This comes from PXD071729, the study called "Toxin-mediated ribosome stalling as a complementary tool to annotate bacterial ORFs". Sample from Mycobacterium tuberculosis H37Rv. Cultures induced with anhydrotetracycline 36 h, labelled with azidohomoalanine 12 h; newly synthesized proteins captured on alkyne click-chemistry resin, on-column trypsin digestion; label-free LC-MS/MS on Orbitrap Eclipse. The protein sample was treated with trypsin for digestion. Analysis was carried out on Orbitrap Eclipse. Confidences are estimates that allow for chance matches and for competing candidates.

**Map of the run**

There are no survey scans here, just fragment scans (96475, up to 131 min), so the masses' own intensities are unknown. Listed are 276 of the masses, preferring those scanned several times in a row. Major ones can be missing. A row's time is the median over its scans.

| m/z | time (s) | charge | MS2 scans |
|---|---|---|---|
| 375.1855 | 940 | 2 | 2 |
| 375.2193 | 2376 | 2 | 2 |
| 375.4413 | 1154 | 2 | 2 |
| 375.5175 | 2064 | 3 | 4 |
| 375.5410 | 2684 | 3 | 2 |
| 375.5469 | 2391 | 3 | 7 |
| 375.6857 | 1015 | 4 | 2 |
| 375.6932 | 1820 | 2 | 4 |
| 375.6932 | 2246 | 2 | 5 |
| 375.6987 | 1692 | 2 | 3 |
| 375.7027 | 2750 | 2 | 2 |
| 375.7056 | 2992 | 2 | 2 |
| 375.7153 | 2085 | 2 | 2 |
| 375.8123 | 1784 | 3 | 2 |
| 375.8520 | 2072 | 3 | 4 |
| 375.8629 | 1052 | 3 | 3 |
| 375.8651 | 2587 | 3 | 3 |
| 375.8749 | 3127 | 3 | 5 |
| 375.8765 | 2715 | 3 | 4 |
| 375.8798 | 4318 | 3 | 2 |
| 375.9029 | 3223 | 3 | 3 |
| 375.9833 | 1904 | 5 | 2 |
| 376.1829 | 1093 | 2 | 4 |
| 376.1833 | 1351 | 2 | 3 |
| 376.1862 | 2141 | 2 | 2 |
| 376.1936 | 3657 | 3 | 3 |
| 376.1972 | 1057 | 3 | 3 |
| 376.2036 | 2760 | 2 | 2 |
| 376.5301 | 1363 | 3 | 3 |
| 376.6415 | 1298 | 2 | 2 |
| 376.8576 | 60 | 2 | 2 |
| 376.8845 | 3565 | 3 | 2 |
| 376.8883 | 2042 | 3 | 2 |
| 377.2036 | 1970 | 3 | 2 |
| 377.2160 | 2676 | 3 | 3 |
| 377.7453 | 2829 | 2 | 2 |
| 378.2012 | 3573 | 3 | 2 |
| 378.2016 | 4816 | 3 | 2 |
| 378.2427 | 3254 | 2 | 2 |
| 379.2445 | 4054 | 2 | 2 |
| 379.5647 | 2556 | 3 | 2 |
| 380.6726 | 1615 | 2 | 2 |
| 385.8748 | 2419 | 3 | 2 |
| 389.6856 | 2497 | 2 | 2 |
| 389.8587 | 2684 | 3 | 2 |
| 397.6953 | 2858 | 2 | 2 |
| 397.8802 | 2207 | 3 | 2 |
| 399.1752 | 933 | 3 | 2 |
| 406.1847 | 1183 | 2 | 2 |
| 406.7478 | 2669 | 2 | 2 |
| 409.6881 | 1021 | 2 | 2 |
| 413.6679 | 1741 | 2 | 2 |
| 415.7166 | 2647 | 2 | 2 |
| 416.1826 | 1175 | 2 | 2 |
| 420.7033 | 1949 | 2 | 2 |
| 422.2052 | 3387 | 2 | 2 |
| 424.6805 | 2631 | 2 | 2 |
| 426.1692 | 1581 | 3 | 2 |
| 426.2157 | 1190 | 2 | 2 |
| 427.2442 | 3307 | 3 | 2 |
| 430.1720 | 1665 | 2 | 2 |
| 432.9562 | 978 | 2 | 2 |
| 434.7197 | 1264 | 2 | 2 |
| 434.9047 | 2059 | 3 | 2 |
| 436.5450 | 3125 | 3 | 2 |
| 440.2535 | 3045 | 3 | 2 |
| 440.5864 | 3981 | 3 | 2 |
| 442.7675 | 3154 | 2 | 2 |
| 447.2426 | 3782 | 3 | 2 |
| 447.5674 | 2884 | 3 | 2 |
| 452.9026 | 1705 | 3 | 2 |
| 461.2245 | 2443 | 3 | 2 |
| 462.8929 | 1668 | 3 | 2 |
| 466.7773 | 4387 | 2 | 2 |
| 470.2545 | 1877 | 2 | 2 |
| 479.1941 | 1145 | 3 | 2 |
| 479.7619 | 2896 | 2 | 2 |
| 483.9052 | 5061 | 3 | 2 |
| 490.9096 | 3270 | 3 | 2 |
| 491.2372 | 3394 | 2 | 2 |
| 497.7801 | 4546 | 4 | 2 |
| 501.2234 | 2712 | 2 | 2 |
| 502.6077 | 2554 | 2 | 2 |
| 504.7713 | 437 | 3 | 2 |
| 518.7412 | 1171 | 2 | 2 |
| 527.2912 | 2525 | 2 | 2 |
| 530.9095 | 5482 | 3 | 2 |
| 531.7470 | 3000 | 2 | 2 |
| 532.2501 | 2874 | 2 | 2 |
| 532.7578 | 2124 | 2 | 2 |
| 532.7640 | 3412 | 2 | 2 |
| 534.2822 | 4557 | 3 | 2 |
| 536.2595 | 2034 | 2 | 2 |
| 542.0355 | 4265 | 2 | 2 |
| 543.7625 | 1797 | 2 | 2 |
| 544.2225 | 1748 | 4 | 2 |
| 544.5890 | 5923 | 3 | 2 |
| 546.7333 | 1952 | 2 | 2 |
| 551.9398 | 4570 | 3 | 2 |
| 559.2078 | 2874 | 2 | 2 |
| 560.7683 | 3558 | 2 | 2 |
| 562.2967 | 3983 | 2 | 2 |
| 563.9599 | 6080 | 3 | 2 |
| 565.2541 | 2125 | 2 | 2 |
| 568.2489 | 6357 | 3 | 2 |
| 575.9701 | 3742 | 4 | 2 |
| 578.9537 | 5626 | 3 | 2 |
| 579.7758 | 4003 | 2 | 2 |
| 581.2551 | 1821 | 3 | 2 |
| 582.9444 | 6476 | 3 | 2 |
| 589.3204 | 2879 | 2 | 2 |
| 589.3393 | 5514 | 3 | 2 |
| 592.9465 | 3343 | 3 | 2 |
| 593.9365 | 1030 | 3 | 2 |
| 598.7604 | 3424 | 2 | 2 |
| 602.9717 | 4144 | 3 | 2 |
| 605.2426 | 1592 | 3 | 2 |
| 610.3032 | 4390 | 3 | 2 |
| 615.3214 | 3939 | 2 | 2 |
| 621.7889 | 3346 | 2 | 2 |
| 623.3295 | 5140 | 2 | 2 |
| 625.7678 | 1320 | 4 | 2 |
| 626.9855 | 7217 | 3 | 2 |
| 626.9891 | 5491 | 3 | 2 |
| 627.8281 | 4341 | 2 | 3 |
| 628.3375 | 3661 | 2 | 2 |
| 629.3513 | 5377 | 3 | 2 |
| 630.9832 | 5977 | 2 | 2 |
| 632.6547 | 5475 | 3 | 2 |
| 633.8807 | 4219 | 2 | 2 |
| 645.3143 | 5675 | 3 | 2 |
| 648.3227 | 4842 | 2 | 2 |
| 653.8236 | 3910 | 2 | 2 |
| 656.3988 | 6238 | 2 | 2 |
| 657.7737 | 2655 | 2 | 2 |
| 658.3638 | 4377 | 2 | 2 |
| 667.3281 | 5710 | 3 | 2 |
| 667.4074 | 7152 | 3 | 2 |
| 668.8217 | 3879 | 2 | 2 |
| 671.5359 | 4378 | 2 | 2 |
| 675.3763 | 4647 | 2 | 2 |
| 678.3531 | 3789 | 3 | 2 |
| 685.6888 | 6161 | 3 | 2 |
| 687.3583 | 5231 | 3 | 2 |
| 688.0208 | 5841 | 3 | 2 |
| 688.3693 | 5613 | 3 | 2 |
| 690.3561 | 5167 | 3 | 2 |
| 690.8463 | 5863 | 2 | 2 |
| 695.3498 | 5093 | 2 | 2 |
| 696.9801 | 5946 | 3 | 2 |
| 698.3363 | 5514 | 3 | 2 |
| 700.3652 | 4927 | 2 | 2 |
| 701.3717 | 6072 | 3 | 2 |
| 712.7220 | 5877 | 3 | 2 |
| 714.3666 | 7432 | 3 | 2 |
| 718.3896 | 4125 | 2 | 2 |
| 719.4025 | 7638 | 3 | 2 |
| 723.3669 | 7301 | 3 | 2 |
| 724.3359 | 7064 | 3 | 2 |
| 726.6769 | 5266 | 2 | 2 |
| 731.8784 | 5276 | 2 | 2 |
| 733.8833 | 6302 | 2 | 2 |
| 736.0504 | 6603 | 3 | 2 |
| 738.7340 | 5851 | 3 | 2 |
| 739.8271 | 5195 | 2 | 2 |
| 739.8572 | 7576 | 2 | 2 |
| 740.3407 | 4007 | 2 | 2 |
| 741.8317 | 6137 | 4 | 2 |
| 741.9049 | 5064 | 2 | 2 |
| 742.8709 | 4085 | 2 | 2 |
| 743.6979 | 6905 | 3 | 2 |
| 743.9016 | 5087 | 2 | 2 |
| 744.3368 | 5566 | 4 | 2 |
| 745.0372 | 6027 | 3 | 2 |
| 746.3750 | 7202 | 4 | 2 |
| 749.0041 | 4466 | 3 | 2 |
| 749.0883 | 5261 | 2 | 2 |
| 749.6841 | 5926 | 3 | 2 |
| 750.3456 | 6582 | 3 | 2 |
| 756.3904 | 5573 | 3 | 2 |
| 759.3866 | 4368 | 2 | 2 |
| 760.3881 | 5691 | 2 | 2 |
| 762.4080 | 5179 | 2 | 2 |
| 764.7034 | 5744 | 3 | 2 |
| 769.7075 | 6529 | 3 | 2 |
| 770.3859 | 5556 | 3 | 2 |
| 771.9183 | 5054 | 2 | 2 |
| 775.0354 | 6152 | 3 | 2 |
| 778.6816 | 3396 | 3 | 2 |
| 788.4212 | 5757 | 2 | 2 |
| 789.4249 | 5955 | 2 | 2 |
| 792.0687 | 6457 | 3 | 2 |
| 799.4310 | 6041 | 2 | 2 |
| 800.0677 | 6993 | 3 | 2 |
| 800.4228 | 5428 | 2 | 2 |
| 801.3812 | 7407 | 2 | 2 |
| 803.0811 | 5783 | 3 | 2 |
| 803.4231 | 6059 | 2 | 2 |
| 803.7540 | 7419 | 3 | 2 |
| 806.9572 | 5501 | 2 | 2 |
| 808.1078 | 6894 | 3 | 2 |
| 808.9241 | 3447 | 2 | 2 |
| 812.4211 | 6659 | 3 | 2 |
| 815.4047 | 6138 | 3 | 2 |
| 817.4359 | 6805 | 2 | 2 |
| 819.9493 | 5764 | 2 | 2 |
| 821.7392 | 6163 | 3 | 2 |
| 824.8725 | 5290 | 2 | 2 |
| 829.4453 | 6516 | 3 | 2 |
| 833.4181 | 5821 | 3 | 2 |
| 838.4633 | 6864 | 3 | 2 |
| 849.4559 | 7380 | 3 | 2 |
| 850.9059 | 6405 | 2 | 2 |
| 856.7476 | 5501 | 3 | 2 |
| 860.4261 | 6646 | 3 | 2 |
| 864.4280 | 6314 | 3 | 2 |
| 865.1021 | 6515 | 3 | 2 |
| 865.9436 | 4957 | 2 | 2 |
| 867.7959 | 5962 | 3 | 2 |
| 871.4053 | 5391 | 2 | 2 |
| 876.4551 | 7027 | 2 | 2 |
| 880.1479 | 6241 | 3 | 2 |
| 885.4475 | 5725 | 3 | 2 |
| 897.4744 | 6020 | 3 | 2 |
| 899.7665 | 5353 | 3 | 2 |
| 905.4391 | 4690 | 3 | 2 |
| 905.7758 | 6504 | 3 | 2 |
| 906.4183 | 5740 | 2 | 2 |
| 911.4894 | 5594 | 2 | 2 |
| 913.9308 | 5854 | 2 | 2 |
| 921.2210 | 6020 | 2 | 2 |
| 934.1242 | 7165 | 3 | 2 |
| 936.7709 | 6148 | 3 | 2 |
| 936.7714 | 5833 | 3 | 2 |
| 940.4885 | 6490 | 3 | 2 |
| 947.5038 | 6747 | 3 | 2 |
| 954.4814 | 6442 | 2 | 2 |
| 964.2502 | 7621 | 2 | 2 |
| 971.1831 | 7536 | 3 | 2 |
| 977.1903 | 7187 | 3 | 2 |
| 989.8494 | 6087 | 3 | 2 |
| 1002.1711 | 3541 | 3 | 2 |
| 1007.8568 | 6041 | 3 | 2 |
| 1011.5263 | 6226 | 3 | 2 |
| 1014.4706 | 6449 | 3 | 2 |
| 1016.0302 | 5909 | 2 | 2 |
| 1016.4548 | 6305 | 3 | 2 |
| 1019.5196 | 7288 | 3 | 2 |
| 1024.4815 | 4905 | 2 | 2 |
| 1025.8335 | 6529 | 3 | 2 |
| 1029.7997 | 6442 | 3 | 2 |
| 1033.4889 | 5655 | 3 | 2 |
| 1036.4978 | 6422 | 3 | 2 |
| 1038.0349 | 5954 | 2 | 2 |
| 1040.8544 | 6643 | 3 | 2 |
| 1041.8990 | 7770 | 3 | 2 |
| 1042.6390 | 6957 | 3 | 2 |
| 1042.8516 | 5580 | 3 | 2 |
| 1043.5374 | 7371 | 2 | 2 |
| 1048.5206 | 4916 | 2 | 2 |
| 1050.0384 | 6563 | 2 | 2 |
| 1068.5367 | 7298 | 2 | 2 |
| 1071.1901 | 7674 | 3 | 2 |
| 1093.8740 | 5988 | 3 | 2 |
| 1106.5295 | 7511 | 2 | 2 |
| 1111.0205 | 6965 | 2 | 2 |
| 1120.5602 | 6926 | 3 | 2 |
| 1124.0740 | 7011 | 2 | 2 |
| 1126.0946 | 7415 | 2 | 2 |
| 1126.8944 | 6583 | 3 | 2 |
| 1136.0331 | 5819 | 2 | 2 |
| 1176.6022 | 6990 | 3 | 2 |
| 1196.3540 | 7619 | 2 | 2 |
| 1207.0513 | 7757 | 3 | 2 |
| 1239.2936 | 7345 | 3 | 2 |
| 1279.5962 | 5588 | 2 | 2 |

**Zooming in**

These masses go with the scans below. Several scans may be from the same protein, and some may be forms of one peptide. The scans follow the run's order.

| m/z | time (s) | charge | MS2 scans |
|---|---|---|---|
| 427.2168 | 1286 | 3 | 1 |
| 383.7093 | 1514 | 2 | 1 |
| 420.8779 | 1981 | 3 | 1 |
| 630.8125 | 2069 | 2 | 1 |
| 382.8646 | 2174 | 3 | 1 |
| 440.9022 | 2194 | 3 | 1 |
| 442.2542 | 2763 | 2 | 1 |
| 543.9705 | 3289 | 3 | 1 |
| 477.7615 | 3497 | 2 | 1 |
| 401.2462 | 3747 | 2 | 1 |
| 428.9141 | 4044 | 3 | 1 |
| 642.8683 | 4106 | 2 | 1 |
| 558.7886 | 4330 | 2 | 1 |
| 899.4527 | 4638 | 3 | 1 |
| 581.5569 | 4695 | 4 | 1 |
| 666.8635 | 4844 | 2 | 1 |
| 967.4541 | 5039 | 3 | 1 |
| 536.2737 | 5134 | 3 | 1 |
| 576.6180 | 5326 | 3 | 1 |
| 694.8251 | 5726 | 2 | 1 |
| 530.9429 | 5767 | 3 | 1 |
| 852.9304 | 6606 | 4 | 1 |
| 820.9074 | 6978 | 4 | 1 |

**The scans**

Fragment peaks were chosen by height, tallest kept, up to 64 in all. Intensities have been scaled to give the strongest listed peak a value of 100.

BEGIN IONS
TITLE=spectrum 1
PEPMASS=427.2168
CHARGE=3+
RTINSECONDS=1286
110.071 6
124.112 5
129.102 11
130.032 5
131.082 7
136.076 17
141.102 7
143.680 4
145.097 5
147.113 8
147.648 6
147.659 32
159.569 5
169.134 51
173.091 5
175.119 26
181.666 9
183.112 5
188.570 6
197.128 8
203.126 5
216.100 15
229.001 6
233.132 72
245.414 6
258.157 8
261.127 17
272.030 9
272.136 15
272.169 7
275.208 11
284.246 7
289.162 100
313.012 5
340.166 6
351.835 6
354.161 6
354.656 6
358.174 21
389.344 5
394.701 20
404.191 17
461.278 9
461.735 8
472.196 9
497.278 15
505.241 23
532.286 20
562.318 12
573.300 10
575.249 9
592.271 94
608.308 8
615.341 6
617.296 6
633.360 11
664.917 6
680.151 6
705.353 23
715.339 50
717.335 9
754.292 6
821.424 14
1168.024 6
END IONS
Peptide: ASQATGMATADKK (strong)
Source protein: Trehalose monomycolate exporter MmpL3 (mmpL3, P9WJV5)
Ion assignments: y1 147.113, y2 275.208, y4 461.278, y5 562.318, y6 633.360, y8 821.424, y9(2+) 461.735, b4 358.174, y1-H2O 129.102, y6-H2O 615.341, b4-H2O 340.166, a2 131.082
Looks chimeric with: M[+15.9949]LSTDNR [z=2] - y1 175.119, b2 261.127, y2 289.162, y3 404.191, y4 505.241, y5 592.271, y6 705.353

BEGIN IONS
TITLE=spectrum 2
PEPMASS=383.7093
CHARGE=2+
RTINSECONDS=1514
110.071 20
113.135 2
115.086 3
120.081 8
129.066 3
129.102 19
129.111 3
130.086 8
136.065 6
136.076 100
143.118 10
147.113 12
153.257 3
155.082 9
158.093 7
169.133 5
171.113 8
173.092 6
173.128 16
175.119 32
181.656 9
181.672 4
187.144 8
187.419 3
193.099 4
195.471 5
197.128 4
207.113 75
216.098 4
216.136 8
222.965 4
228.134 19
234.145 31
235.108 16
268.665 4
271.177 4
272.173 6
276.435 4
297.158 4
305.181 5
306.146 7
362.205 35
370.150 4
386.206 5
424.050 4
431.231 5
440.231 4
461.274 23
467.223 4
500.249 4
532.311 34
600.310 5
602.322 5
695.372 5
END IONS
Peptide: AYAVGASK (very strong)
Source protein: Trehalose monomycolate exporter MmpL3 (mmpL3, P9WJV5)
Ion assignments: y1 147.113, y2 234.145, y3 305.181, y4 362.205, y5 461.274, y6 532.311, y7 695.372, b2 235.108, b3 306.146, y1-H2O 129.102, y1-NH3 130.086, y2-H2O 216.136, y4-NH3(2+) 173.092, a2 207.113, int GA 129.066, int AV-CO 143.118, int AV 171.113, int GAS 216.098, int AVG 228.134, Y immonium 136.076

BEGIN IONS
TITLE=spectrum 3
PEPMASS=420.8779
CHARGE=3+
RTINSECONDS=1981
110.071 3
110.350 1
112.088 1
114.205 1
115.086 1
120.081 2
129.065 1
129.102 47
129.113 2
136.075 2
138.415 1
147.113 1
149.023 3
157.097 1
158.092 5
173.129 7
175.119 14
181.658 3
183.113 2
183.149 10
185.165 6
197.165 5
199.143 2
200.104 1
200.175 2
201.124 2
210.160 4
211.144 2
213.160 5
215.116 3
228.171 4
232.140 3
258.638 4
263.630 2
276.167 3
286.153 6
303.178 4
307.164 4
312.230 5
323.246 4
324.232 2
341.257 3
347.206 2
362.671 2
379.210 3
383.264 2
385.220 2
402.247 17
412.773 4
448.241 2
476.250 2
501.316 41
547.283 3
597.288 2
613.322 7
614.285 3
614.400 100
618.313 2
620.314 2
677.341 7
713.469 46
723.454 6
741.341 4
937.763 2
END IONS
Peptide: QAQESVAAEATR (strong)
Source protein: Small ribosomal subunit protein uS2 (rpsB, P9WH39)
Ion assignments: y1 175.119, y2 276.167, y3 347.206, y4 476.250, y5 547.283, y6 618.313, b2 200.104, y1-NH3 158.092, R-NH3 immonium 112.088, R immonium 129.113
Looks chimeric with: KVIVVAGR [z=2] - b2 228.171, y2 232.140, y3 303.178, b3 341.257, y4 402.247, y5 501.316, y6 614.400, y7 713.469

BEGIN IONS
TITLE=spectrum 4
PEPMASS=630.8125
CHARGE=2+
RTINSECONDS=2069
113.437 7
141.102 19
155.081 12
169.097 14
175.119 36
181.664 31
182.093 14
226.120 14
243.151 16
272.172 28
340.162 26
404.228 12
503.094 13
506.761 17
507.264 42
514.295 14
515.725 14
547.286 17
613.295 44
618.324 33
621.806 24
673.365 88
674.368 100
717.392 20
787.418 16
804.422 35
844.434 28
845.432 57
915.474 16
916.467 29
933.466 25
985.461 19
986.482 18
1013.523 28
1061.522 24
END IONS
Same neutral mass as scan 3, in a different charge state. Shared peaks include that scan's y1, y5 and y6.
Peptide: QAQESVAAEATR (very strong)
Source protein: Small ribosomal subunit protein uS2 (rpsB, P9WH39)
Ion assignments: y1 175.119, y5 547.286, y6 618.324, y7 717.392, y8 804.422, y9 933.466, y10 1061.522, b10 985.461, b2-H2O 182.093, precursor-H2O(2+) 621.806

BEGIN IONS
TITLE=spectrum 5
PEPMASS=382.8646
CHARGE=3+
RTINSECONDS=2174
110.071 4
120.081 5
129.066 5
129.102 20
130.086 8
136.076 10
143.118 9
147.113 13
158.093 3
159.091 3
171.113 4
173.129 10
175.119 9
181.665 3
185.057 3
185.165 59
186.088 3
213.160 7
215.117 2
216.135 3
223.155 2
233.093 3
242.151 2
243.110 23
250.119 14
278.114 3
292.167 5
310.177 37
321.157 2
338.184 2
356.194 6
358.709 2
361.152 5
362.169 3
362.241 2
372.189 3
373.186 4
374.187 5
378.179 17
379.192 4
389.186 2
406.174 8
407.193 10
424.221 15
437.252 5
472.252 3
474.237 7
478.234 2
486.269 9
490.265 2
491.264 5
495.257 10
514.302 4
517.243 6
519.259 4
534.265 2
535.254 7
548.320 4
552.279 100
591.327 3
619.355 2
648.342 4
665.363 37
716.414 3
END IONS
Peptide: TVDDPAWSKK (strong)
Source protein: Trehalose monomycolate exporter MmpL3 (mmpL3, P9WJV5)
Ion assignments: y1 147.113, y3 362.241, y4 548.320, y5 619.355, y6 716.414, y6(2+) 358.709, y1-H2O 129.102, y1-NH3 130.086, a2 173.129, W immonium 159.091
Looks chimeric with: VLGANYK [z=2] - b2 213.160, y2 310.177, y3 424.221, y4 495.257, y5 552.279, y6 665.363

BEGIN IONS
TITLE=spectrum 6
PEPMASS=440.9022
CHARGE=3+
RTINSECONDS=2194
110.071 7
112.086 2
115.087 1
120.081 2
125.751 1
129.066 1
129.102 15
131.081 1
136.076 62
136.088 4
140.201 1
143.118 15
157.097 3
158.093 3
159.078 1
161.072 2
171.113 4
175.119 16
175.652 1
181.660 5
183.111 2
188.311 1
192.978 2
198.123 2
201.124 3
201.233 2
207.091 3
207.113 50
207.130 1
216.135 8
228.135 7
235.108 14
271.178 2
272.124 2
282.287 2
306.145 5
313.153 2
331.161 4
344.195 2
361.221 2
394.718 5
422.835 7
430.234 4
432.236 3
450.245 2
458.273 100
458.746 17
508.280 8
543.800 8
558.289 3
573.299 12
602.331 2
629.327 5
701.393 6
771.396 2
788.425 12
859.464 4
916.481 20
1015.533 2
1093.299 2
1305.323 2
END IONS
Against scan 2, this peptide measures about 554.28 Da heavier. Shared peaks include scan 2's b2 and b3. Shifted by that mass: scan 2's y1 to 701.393 (y6 here), y2 to 788.425 (y7 here), y3 to 859.464 (y8 here), y4 to 916.481 (y9 here).
Peptide: AYAVGASKDPSVR (very strong)
Source protein: Trehalose monomycolate exporter MmpL3 (mmpL3, P9WJV5)
Ion assignments: y1 175.119, y3 361.221, y4 458.273, y5 573.299, y6 701.393, y7 788.425, y7(2+) 394.718, y8 859.464, y8(2+) 430.234, y9 916.481, y9(2+) 458.746, y10(2+) 508.280, y11(2+) 543.800, b2 235.108, b3 306.145, y1-NH3 158.093, y3-NH3 344.195, y7-NH3 771.396, a2 207.113, int GA 129.066, int VG-CO 129.102, int AS-CO 131.081, int AV-CO 143.118, int VG 157.097, int AS 159.078, int AV 171.113, int SK-H2O 198.123, int SK 216.135, int AVG 228.135, int SKD-H2O 313.153, int SKD 331.161, R-NH3 immonium 112.086, Y immonium 136.076

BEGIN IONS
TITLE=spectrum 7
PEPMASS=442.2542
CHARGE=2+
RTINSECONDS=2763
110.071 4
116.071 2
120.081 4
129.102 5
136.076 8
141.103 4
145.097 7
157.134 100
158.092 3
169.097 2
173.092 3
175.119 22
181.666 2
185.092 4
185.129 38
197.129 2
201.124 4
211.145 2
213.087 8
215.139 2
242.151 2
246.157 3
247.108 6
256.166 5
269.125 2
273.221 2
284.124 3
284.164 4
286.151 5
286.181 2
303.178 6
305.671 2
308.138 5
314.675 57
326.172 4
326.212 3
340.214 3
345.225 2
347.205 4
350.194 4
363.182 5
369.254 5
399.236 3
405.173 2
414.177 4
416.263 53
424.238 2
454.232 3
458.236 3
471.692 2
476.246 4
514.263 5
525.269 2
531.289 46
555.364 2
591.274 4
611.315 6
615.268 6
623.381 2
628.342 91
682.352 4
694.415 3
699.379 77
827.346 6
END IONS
Peptide: AIAPDLQR (very strong)
Source protein: Trehalose monomycolate exporter MmpL3 (mmpL3, P9WJV5)
Ion assignments: y1 175.119, y2 303.178, y3 416.263, y4 531.289, y5 628.342, y5(2+) 314.675, y6 699.379, y6(2+) 350.194, b2 185.129, b3 256.166, y1-NH3 158.092, y2-NH3 286.151, y3-NH3 399.236, y4-NH3 514.263, y5-NH3 611.315, y5-H2O(2+) 305.671, y6-NH3 682.352, a2 157.134, int AP-CO 141.103, int AP 169.097, int PD-CO 185.092, int PD 213.087, int LQ 242.151, int APD 284.124, int PDL 326.172, int PDLQ 454.232

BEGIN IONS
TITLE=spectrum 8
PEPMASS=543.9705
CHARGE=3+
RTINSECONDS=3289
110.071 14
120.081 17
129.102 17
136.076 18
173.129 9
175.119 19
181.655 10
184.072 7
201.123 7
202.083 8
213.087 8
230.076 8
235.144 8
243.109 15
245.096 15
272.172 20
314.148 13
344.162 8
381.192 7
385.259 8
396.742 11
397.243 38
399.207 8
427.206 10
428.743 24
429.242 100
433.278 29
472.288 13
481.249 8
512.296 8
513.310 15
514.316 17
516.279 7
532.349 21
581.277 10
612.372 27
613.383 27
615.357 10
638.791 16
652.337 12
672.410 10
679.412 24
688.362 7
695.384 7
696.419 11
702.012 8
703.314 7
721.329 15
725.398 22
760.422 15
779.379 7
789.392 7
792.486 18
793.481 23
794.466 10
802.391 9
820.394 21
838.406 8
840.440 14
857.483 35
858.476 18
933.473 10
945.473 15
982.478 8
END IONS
Peptide: ETVAHGGSVLFVGTKK (strong)
Source protein: Small ribosomal subunit protein uS2 (rpsB, P9WH39)
Ion assignments: y4 433.278, y5 532.349, y6 679.412, y7 792.486, y12(2+) 615.357, b9 838.406, y1-H2O 129.102, b2-H2O 213.087, b8-H2O 721.329, b9-H2O 820.394, b10-H2O 933.473, int GGS-H2O 184.072, int GGS 202.083, H immonium 110.071, F immonium 120.081

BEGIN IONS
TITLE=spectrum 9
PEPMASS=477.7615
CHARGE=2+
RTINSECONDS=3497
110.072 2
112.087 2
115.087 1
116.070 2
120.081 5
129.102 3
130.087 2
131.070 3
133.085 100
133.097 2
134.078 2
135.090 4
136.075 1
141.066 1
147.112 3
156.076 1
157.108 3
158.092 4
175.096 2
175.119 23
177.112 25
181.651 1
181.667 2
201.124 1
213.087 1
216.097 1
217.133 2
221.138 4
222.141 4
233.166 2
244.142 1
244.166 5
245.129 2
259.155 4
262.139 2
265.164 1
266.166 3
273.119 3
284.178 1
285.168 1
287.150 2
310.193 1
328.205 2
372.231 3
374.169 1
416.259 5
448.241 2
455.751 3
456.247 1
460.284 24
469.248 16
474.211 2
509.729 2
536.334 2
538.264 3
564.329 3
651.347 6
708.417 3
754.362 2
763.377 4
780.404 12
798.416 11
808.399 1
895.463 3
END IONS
Peptide: RFIFTDR (very strong)
Source protein: Small ribosomal subunit protein uS2 (rpsB, P9WH39)
Ion assignments: y1 175.119, y4 538.264, y5 651.347, y6 798.416, b4 564.329, b6 780.404, y1-H2O 157.108, y1-NH3 158.092, y2-NH3 273.119, y3-NH3 374.169, b2-NH3 287.150, b6-NH3 763.377, a4 536.334, precursor-NH3(2+) 469.248, R-NH3 immonium 112.087, F immonium 120.081

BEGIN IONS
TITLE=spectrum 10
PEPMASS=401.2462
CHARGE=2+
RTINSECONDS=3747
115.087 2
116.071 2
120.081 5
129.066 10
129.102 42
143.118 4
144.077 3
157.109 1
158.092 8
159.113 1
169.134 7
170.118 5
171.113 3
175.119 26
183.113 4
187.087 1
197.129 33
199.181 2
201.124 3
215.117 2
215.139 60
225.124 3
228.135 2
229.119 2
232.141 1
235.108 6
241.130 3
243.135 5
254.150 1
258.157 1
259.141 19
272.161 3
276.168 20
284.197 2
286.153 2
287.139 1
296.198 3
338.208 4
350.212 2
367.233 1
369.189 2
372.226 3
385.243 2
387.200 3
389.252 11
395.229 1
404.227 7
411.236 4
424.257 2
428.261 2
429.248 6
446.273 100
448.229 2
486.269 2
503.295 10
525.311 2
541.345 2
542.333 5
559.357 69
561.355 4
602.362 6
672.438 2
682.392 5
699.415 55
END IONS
Peptide: EILGLTR (very strong)
Source protein: Small ribosomal subunit protein uS2 (rpsB, P9WH39)
Ion assignments: y1 175.119, y2 276.168, y3 389.252, y4 446.273, y5 559.357, y6 672.438, b2 243.135, y1-H2O 157.109, y1-NH3 158.092, y2-H2O 258.157, y2-NH3 259.141, y3-NH3 372.226, y4-H2O 428.261, y4-NH3 429.248, y5-H2O 541.345, y5-NH3 542.333, b2-H2O 225.124, b3-H2O 338.208, b4-H2O 395.229, a2 215.139, int LG-CO 143.118, int LG 171.113, int GLT-H2O 254.150, int GLT 272.161, int ILG 284.197, int LGLT 385.243
Looks chimeric with: LDFKPVVQTR [z=3] - b2 229.119, y3 404.227, y4 503.295, y5 602.362, y6 699.415

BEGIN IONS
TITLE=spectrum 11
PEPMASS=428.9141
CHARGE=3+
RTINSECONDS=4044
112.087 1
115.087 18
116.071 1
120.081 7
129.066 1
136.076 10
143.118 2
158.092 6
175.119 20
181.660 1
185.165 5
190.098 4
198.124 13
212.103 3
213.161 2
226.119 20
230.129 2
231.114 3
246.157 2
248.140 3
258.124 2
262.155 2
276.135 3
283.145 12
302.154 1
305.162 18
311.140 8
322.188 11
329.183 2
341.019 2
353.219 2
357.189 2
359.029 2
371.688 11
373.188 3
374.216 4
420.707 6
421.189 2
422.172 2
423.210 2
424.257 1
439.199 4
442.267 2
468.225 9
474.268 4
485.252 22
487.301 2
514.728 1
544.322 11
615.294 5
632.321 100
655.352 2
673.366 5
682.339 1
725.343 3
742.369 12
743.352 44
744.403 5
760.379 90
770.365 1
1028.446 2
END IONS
Peptide: VIASAVAEGLQAR (strong)
Source protein: Small ribosomal subunit protein uS2 (rpsB, P9WH39)
Ion assignments: y1 175.119, y2 246.157, y3 374.216, y4 487.301, y5 544.322, y6 673.366, y7 744.403, b2 213.161, b5 442.267, y1-NH3 158.092, y3-NH3 357.189, y6-H2O 655.352, b4-H2O 353.219, b5-H2O 424.257, a2 185.165, R-NH3 immonium 112.087

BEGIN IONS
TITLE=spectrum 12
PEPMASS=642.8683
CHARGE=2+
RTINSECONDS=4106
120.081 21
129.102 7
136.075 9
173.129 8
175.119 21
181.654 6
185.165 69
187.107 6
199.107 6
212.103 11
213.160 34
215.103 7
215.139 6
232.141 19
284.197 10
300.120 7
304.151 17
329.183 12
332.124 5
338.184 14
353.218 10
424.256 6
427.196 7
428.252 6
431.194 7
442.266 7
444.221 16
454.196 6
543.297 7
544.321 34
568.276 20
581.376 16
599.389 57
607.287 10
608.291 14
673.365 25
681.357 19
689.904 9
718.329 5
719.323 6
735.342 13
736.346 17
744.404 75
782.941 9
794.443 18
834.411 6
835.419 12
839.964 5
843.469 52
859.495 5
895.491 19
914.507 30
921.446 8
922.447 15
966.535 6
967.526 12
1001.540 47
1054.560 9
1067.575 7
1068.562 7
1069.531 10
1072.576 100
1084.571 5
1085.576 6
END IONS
The same neutral mass as scan 11, at another charge. Recurring here: that scan's b2, b5, y1, y5, y6 and y7.
Peptide: VIASAVAEGLQAR (very strong)
Source protein: Small ribosomal subunit protein uS2 (rpsB, P9WH39)
Ion assignments: y1 175.119, y5 544.321, y6 673.365, y7 744.404, y8 843.469, y9 914.507, y10 1001.540, y11 1072.576, b2 213.160, b3 284.197, b5 442.266, y11-H2O 1054.560, b4-H2O 353.218, b5-H2O 424.256, a2 185.165, int ASAV 329.183
Looks chimeric with: VDFSVQYPDGR [z=2] - b2 215.103, y2 232.141, y4 444.221, y5 607.287, y6 735.342, y7 834.411, y8 921.446

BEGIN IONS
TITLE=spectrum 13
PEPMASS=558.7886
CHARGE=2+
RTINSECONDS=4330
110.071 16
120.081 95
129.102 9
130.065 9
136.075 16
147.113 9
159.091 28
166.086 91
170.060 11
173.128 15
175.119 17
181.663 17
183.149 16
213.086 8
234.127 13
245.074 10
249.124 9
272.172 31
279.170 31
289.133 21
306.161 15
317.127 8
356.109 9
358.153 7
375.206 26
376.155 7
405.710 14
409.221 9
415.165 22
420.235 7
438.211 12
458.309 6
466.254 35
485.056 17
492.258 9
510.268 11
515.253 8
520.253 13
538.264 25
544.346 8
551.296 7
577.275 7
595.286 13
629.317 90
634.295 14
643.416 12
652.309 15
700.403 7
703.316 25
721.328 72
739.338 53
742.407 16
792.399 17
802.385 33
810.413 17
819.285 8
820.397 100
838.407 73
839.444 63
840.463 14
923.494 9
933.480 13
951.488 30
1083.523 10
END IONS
Peptide: ETVAHGGSVLF (very strong)
Source protein: Small ribosomal subunit protein uS2 (rpsB, P9WH39)
Ion assignments: y1 166.086, y2 279.170, b5 538.264, b6 595.286, b7 652.309, b8 739.338, b9 838.407, b10 951.488, b2-H2O 213.086, b5-H2O 520.253, b6-H2O 577.275, b7-H2O 634.295, b8-H2O 721.328, b9-H2O 820.397, b10-H2O 933.480, a5 510.268, a9 810.413, a10 923.494, int TVAH 409.221, H immonium 110.071, F immonium 120.081

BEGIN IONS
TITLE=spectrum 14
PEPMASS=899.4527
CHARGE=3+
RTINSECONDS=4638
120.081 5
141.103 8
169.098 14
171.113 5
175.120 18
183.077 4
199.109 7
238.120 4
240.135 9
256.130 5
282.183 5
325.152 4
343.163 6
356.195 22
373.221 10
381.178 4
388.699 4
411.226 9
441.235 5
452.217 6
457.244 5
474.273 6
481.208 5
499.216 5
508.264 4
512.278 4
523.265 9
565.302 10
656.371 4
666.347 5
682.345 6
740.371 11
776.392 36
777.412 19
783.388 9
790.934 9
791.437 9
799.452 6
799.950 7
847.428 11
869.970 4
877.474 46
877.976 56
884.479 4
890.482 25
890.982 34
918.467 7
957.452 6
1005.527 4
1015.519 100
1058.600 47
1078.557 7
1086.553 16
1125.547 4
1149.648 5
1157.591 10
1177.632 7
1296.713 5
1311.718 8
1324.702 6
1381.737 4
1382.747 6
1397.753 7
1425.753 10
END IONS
Peptide: SSPASSPELTPALEATAAPAAPSGASTTR (strong)
Source protein: Trehalose monomycolate exporter MmpL3 (mmpL3, P9WJV5)
Ion assignments: y1 175.120, y8 776.392, y8(2+) 388.699, y9 847.428, y10 918.467, y11 1015.519, y11(2+) 508.264, y12 1086.553, y13 1157.591, b4 343.163, b10 957.452, b12 1125.547, b4-H2O 325.152, b6-H2O 499.216, int SPA-H2O 238.120, int AAP 240.135, int SPA 256.130, int PAL 282.183, int PALE 411.226, int PELT 441.235

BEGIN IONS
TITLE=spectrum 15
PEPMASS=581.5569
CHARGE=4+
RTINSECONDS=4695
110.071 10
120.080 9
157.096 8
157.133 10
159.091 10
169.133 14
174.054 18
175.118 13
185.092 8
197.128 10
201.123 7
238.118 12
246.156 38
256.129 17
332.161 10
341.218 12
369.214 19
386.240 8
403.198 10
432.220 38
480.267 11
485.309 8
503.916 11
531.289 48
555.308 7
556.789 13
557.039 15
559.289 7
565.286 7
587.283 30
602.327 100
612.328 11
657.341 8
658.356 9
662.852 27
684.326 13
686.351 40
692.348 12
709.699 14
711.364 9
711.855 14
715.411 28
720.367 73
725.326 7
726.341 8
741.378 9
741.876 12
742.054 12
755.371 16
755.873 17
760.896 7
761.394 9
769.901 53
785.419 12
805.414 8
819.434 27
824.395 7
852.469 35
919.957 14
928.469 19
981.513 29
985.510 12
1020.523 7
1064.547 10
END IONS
Peptide: VPSAIW[+31.9898]VVDTNKEHIAVGEAR (strong)
Source protein: Small ribosomal subunit protein uS2 (rpsB, P9WH39)
Ion assignments: y1 175.118, y2 246.156, y4 432.220, y5 531.289, y6 602.327, y7 715.411, y8 852.469, y9 981.513, y10(2+) 555.308, y11(2+) 612.328, y12(2+) 662.852, y13(2+) 720.367, y14(2+) 769.901, y15(2+) 819.434, y16(2+) 928.469, y18(2+) 1020.523, y19(3+) 709.699, y20(3+) 742.054, y20(4+) 556.789, b2 197.128, b6 686.351, b7 785.419, y13-H2O(2+) 711.364, y13-NH3(2+) 711.855, y14-H2O(2+) 760.896, y16-NH3(2+) 919.957, a2 169.133, a6 658.356, int VG 157.096, int PS 185.092, int PSA-H2O 238.118, int PSA 256.129, int IW[+31.9898] 332.161, int IAVG 341.218, int PSAI 369.214, int AIW[+31.9898] 403.198, int PSAIW[+31.9898] 587.283, H immonium 110.071, W immonium 159.091, y20(4+) 13C 557.039, y14-H2O(2+) 13C 761.394

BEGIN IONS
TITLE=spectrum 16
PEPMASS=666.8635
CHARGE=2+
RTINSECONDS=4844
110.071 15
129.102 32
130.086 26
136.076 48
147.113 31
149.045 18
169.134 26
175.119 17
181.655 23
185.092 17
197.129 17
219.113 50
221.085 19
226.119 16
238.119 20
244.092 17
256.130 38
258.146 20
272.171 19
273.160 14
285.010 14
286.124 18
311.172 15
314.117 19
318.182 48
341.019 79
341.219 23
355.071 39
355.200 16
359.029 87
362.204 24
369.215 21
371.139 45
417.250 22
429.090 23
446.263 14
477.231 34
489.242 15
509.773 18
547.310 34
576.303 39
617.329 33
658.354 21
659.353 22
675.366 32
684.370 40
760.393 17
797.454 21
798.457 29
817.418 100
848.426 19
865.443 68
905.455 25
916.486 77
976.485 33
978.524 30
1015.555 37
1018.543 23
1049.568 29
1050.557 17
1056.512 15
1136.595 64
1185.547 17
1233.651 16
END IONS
Peptide: VPSAIW[+3.9949]VVDTNK (strong)
Source protein: Small ribosomal subunit protein uS2 (rpsB, P9WH39)
Ion assignments: y1 147.113, y3 362.204, y4 477.231, y5 576.303, y6 675.366, y7 865.443, y8 978.524, y9 1049.568, y10 1136.595, y11 1233.651, y11(2+) 617.329, b2 197.129, b4 355.200, b6 658.354, y1-H2O 129.102, y1-NH3 130.086, y7-NH3 848.426, a2 169.134, int PSA-H2O 238.119, int PSA 256.130, int PSAI 369.215

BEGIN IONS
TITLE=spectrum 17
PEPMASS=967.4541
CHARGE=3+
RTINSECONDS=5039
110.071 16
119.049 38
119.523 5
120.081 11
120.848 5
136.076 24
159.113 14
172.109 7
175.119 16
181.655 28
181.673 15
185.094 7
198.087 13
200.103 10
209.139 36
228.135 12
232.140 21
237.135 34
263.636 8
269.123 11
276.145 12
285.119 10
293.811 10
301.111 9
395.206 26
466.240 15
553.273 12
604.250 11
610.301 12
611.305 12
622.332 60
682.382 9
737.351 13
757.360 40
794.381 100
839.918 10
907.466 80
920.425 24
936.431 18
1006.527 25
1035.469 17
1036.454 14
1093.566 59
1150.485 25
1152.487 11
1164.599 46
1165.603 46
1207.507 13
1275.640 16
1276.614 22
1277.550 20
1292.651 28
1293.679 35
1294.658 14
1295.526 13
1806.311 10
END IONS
Peptide: HVTQSGFYDDGSQSVQASVLGDQVYGR (very strong)
Source protein: Trehalose monomycolate exporter MmpL3 (mmpL3, P9WJV5)
Ion assignments: y1 175.119, y2 232.140, y3 395.206, y5 622.332, y6 737.351, y7 794.381, y8 907.466, y9 1006.527, y10 1093.566, y11 1164.599, y12 1292.651, b2 237.135, b4 466.240, b5 553.273, b6 610.301, b7 757.360, b8 920.425, b10 1150.485, b11 1207.507, b11(2+) 604.250, y12-NH3 1275.640, a2 209.139, int QA-CO 172.109, int QA 200.103, int VQ 228.135, H immonium 110.071, F immonium 120.081, Y immonium 136.076, y11 13C 1165.603

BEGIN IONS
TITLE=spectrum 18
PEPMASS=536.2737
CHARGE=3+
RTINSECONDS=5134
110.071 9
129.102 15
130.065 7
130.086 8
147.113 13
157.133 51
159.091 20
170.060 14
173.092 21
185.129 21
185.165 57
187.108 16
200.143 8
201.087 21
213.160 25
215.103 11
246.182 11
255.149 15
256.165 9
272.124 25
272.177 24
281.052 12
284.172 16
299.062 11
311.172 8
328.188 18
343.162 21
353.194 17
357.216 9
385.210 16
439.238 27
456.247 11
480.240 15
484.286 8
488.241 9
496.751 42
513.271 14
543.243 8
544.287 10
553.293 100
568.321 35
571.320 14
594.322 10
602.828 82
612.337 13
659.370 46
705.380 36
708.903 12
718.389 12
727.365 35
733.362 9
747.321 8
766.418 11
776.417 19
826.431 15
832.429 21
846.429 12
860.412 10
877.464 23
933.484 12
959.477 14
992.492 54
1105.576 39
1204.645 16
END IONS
Peptide: WLGGM[+15.9949]LTNFSTVHK (strong)
Source protein: Small ribosomal subunit protein uS2 (rpsB, P9WH39)
Ion assignments: y1 147.113, y2 284.172, y4 484.286, y5 571.320, y6 718.389, y7 832.429, y8 933.484, y1-H2O 129.102, y1-NH3 130.086, b5-H2O 543.243, a2 272.177, H immonium 110.071, W immonium 159.091
Looks chimeric with: ALAEAGVDVLVIDTAHGHQVK [z=4] - b2 185.129, y2 246.182, b3 256.165, b4 385.210, b5 456.247, y5 568.321, b7 612.337, y6 705.380, b8 727.365, y7 776.417, b9 826.431, y8 877.464, y9 992.492, y10 1105.576, y11 1204.645

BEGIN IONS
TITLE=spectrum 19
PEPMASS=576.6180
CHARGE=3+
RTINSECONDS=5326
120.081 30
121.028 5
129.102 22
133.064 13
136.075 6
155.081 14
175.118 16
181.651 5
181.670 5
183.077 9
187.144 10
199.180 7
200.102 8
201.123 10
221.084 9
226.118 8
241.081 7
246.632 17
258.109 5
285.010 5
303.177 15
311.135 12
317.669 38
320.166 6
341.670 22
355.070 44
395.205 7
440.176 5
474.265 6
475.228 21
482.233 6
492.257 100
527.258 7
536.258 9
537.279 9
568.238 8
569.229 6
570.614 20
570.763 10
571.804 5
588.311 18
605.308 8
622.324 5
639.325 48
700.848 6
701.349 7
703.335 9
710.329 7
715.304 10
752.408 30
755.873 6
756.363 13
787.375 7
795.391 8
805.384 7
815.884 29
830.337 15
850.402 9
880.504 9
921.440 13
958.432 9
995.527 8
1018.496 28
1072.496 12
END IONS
Peptide: QAQEEFDKLFPGYR (very strong)
Source protein: Trehalose monomycolate exporter MmpL3 (mmpL3, P9WJV5)
Ion assignments: y1 175.118, y3 395.205, y4 492.257, y4(2+) 246.632, y5 639.325, y5(2+) 320.166, y6 752.408, y7 880.504, y8 995.527, y9(2+) 571.804, y11(2+) 700.848, b2 200.102, y4-NH3 475.228, y12-H2O(2+) 755.873, y12-NH3(2+) 756.363, b2-NH3 183.077, b3-NH3 311.135, b4-NH3 440.176, b5-H2O 568.238, b6-H2O 715.304, b7-H2O 830.337, b8-H2O 958.432, b9-NH3 1072.496, b9-H2O(2+) 536.258, precursor-H2O(3+) 570.614, int PG 155.081, int QE 258.109, F immonium 120.081, Y immonium 136.075, y11(2+) 13C 701.349

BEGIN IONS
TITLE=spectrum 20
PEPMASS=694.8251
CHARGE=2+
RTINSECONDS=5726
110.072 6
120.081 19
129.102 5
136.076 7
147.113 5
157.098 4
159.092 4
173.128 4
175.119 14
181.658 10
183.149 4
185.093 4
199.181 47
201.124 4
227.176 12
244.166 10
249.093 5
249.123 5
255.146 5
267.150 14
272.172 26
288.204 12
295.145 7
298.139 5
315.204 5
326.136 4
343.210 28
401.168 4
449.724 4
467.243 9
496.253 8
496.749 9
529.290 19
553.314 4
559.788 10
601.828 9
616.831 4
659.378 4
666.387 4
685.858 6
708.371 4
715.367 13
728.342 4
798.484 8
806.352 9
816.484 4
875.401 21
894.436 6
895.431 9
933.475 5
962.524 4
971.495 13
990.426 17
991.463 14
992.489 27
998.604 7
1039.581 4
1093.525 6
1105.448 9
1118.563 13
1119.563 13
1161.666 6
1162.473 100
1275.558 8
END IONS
Peptide: LLGDDC[+57.0215]WWAPR (very strong)
Source protein: Trehalose monomycolate exporter MmpL3 (mmpL3, P9WJV5)
Ion assignments: y1 175.119, y2 272.172, y3 343.210, y4 529.290, y5 715.367, y6 875.401, y7 990.426, y8 1105.448, y9 1162.473, y10 1275.558, b2 227.176, y2-NH3 255.146, a2 199.181, int LGDD 401.168, W immonium 159.092

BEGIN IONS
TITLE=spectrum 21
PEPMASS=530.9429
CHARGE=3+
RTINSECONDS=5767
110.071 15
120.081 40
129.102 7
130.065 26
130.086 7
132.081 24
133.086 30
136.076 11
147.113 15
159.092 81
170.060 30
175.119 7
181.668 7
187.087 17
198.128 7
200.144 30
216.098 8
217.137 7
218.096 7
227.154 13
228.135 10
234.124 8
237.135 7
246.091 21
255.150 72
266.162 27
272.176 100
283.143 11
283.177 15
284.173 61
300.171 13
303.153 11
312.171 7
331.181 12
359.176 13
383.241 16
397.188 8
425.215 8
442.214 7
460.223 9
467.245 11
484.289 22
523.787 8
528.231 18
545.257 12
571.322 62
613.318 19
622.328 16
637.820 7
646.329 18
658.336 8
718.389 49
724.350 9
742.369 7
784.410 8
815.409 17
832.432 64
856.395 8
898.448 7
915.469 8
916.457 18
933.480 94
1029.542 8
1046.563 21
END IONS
Compared with scan 18, the neutral mass is about 15.99 Da lighter. Recurring here: scan 18's y1, y2, y4, y5, y6, y7 and y8.
Peptide: WLGGMLTNFSTVHK (very strong)
Source protein: Small ribosomal subunit protein uS2 (rpsB, P9WH39)
Ion assignments: y1 147.113, y2 284.173, y3 383.241, y4 484.289, y5 571.322, y6 718.389, y7 832.432, y8 933.480, y8(2+) 467.245, y9 1046.563, y9(2+) 523.787, y12(2+) 646.329, b2 300.171, b5 545.257, b6 658.336, y1-H2O 129.102, y1-NH3 130.086, y2-H2O 266.162, y7-NH3 815.409, y8-H2O 915.469, y8-NH3 916.457, y9-NH3 1029.542, y12-NH3(2+) 637.820, a2 272.176, int TN 216.098, int LGG 228.135, int VH 237.135, int GGM 246.091, int LGGM 359.176, int STVH 425.215, int MLTN 460.223, H immonium 110.071, F immonium 120.081, W immonium 159.092

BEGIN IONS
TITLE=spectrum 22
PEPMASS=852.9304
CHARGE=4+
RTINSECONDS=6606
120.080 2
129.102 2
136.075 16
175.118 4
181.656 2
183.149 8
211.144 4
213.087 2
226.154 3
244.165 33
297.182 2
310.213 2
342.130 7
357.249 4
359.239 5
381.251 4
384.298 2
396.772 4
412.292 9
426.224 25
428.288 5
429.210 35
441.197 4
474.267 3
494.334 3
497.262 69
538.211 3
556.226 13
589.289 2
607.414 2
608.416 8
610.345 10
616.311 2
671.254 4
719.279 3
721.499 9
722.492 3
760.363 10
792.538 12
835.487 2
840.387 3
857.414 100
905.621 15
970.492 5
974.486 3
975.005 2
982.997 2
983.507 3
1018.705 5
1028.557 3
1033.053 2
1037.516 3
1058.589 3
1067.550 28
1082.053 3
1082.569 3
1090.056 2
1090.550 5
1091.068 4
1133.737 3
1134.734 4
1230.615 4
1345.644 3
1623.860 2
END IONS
Peptide: KLGIPVIAILDTNC[+57.0215]DPDEVDYPIPGNDDAIR (very strong)
Source protein: Small ribosomal subunit protein uS2 (rpsB, P9WH39)
Ion assignments: y1 175.118, y3 359.239, y4 474.267, y5 589.289, y7 760.363, y8 857.414, y8(2+) 429.210, y9 970.492, y10 1067.550, y11 1230.615, y12 1345.644, b4 412.292, b6 608.416, b7 721.499, b8 792.538, b8(2+) 396.772, b9 905.621, b10 1018.705, b11 1133.737, b18(2+) 982.997, b20(2+) 1090.056, y8-NH3 840.387, b18-NH3(2+) 974.486, a4 384.298, int IP-CO 183.149, int IP 211.144, int DP 213.087, int IPV 310.213, int PDE 342.130, int LGIP 381.251, int PDEV 441.197, int PVIAI 494.334, int PDEVD 556.226, Y immonium 136.075, b18(2+) 13C 983.507, b20(2+) 13C 1090.550, b11 13C 1134.734

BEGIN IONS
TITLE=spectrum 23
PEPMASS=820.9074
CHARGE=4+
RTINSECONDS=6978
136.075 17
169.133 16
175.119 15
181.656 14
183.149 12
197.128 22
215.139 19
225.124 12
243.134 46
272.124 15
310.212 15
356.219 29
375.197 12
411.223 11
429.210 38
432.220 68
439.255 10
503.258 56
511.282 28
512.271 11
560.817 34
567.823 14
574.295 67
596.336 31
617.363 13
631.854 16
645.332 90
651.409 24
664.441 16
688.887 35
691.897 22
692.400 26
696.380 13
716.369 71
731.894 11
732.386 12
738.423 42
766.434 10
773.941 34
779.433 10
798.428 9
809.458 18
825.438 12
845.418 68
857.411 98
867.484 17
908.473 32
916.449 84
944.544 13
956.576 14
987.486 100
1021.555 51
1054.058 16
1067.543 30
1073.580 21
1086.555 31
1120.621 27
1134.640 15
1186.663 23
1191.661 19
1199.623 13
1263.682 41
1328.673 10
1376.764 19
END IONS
Relative to scan 22, the neutral mass is about 128.09 Da lighter. The peaks in common include that scan's y1, y8, y8(2+) and y10. Shifted by that mass: scan 22's b8 to 664.441 (b7 here).
Peptide: LGIPVIAILDTNC[+57.0215]DPDEVDYPIPGNDDAIR (weak)
Source protein: Small ribosomal subunit protein uS2 (rpsB, P9WH39), if the peptide is right
Ion assignments: y1 175.119, y8 857.411, y8(2+) 429.210, y10 1067.543, b7 664.441, Y immonium 136.075
Looks chimeric with: ELLPVVDTPGIELVAAEAAAAGAER [z=3] - b2 243.134, b3 356.219, y3 375.197, y4 432.220, y5 503.258, y6 574.295, y7 645.332, b6 651.409, y8 716.369, b7 766.434, b8 867.484, y10 916.449, y11 987.486, b10 1021.555, y12 1086.555, b11 1134.640, b12 1263.682, y14 1328.673, b13 1376.764

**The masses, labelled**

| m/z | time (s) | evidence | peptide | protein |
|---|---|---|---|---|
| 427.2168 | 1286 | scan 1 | ASQATGMATADKK | mmpL3 |
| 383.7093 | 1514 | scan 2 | AYAVGASK | mmpL3 |
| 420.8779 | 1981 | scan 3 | QAQESVAAEATR | rpsB |
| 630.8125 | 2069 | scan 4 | QAQESVAAEATR | rpsB |
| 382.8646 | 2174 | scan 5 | TVDDPAWSKK | mmpL3 |
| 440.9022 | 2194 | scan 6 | AYAVGASKDPSVR | mmpL3 |
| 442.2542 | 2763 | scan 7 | AIAPDLQR | mmpL3 |
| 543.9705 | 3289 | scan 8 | ETVAHGGSVLFVGTKK | rpsB |
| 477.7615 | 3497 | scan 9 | RFIFTDR | rpsB |
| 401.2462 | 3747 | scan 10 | EILGLTR | rpsB |
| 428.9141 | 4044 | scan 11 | VIASAVAEGLQAR | rpsB |
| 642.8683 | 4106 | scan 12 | VIASAVAEGLQAR | rpsB |
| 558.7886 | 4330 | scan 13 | ETVAHGGSVLF | rpsB |
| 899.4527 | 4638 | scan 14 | SSPASSPELTPALEATAAPAAPSGASTTR | mmpL3 |
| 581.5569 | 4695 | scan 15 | VPSAIW[+31.9898]VVDTNKEHIAVGEAR | rpsB |
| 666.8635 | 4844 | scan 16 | VPSAIW[+3.9949]VVDTNK | rpsB |
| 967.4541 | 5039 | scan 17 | HVTQSGFYDDGSQSVQASVLGDQVYGR | mmpL3 |
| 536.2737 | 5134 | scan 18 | WLGGM[+15.9949]LTNFSTVHK | rpsB |
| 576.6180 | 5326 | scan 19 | QAQEEFDKLFPGYR | mmpL3 |
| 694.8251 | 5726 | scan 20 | LLGDDC[+57.0215]WWAPR | mmpL3 |
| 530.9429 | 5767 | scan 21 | WLGGMLTNFSTVHK | rpsB |
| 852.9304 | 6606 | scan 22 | KLGIPVIAILDTNC[+57.0215]DPDEVDYPIPGNDDAIR | rpsB |
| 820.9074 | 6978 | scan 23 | LGIPVIAILDTNC[+57.0215]DPDEVDYPIPGNDDAIR (uncertain) | rpsB, if the peptide is right |

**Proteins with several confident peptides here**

- Scans 1, 2, 5, 6, 7, 14, 17, 19 and 20: 9 peptides of Trehalose monomycolate exporter MmpL3 (mmpL3, P9WJV5). These scans cover residues 37-63, 80-89, 114-126, 148-155, 435-448, 497-509, 725-735 and 801-829 of its 944 residues.
- Scans 3, 4, 8, 9, 10, 11, 12, 13, 15, 16, 18, 21 and 22: 10 peptides of Small ribosomal subunit protein uS2 (rpsB, P9WH39). These scans cover residues 29-35, 59-86, 96-109, 133-139, 157-208 and 216-228 of its 287 residues. Scan 23 may belong here too.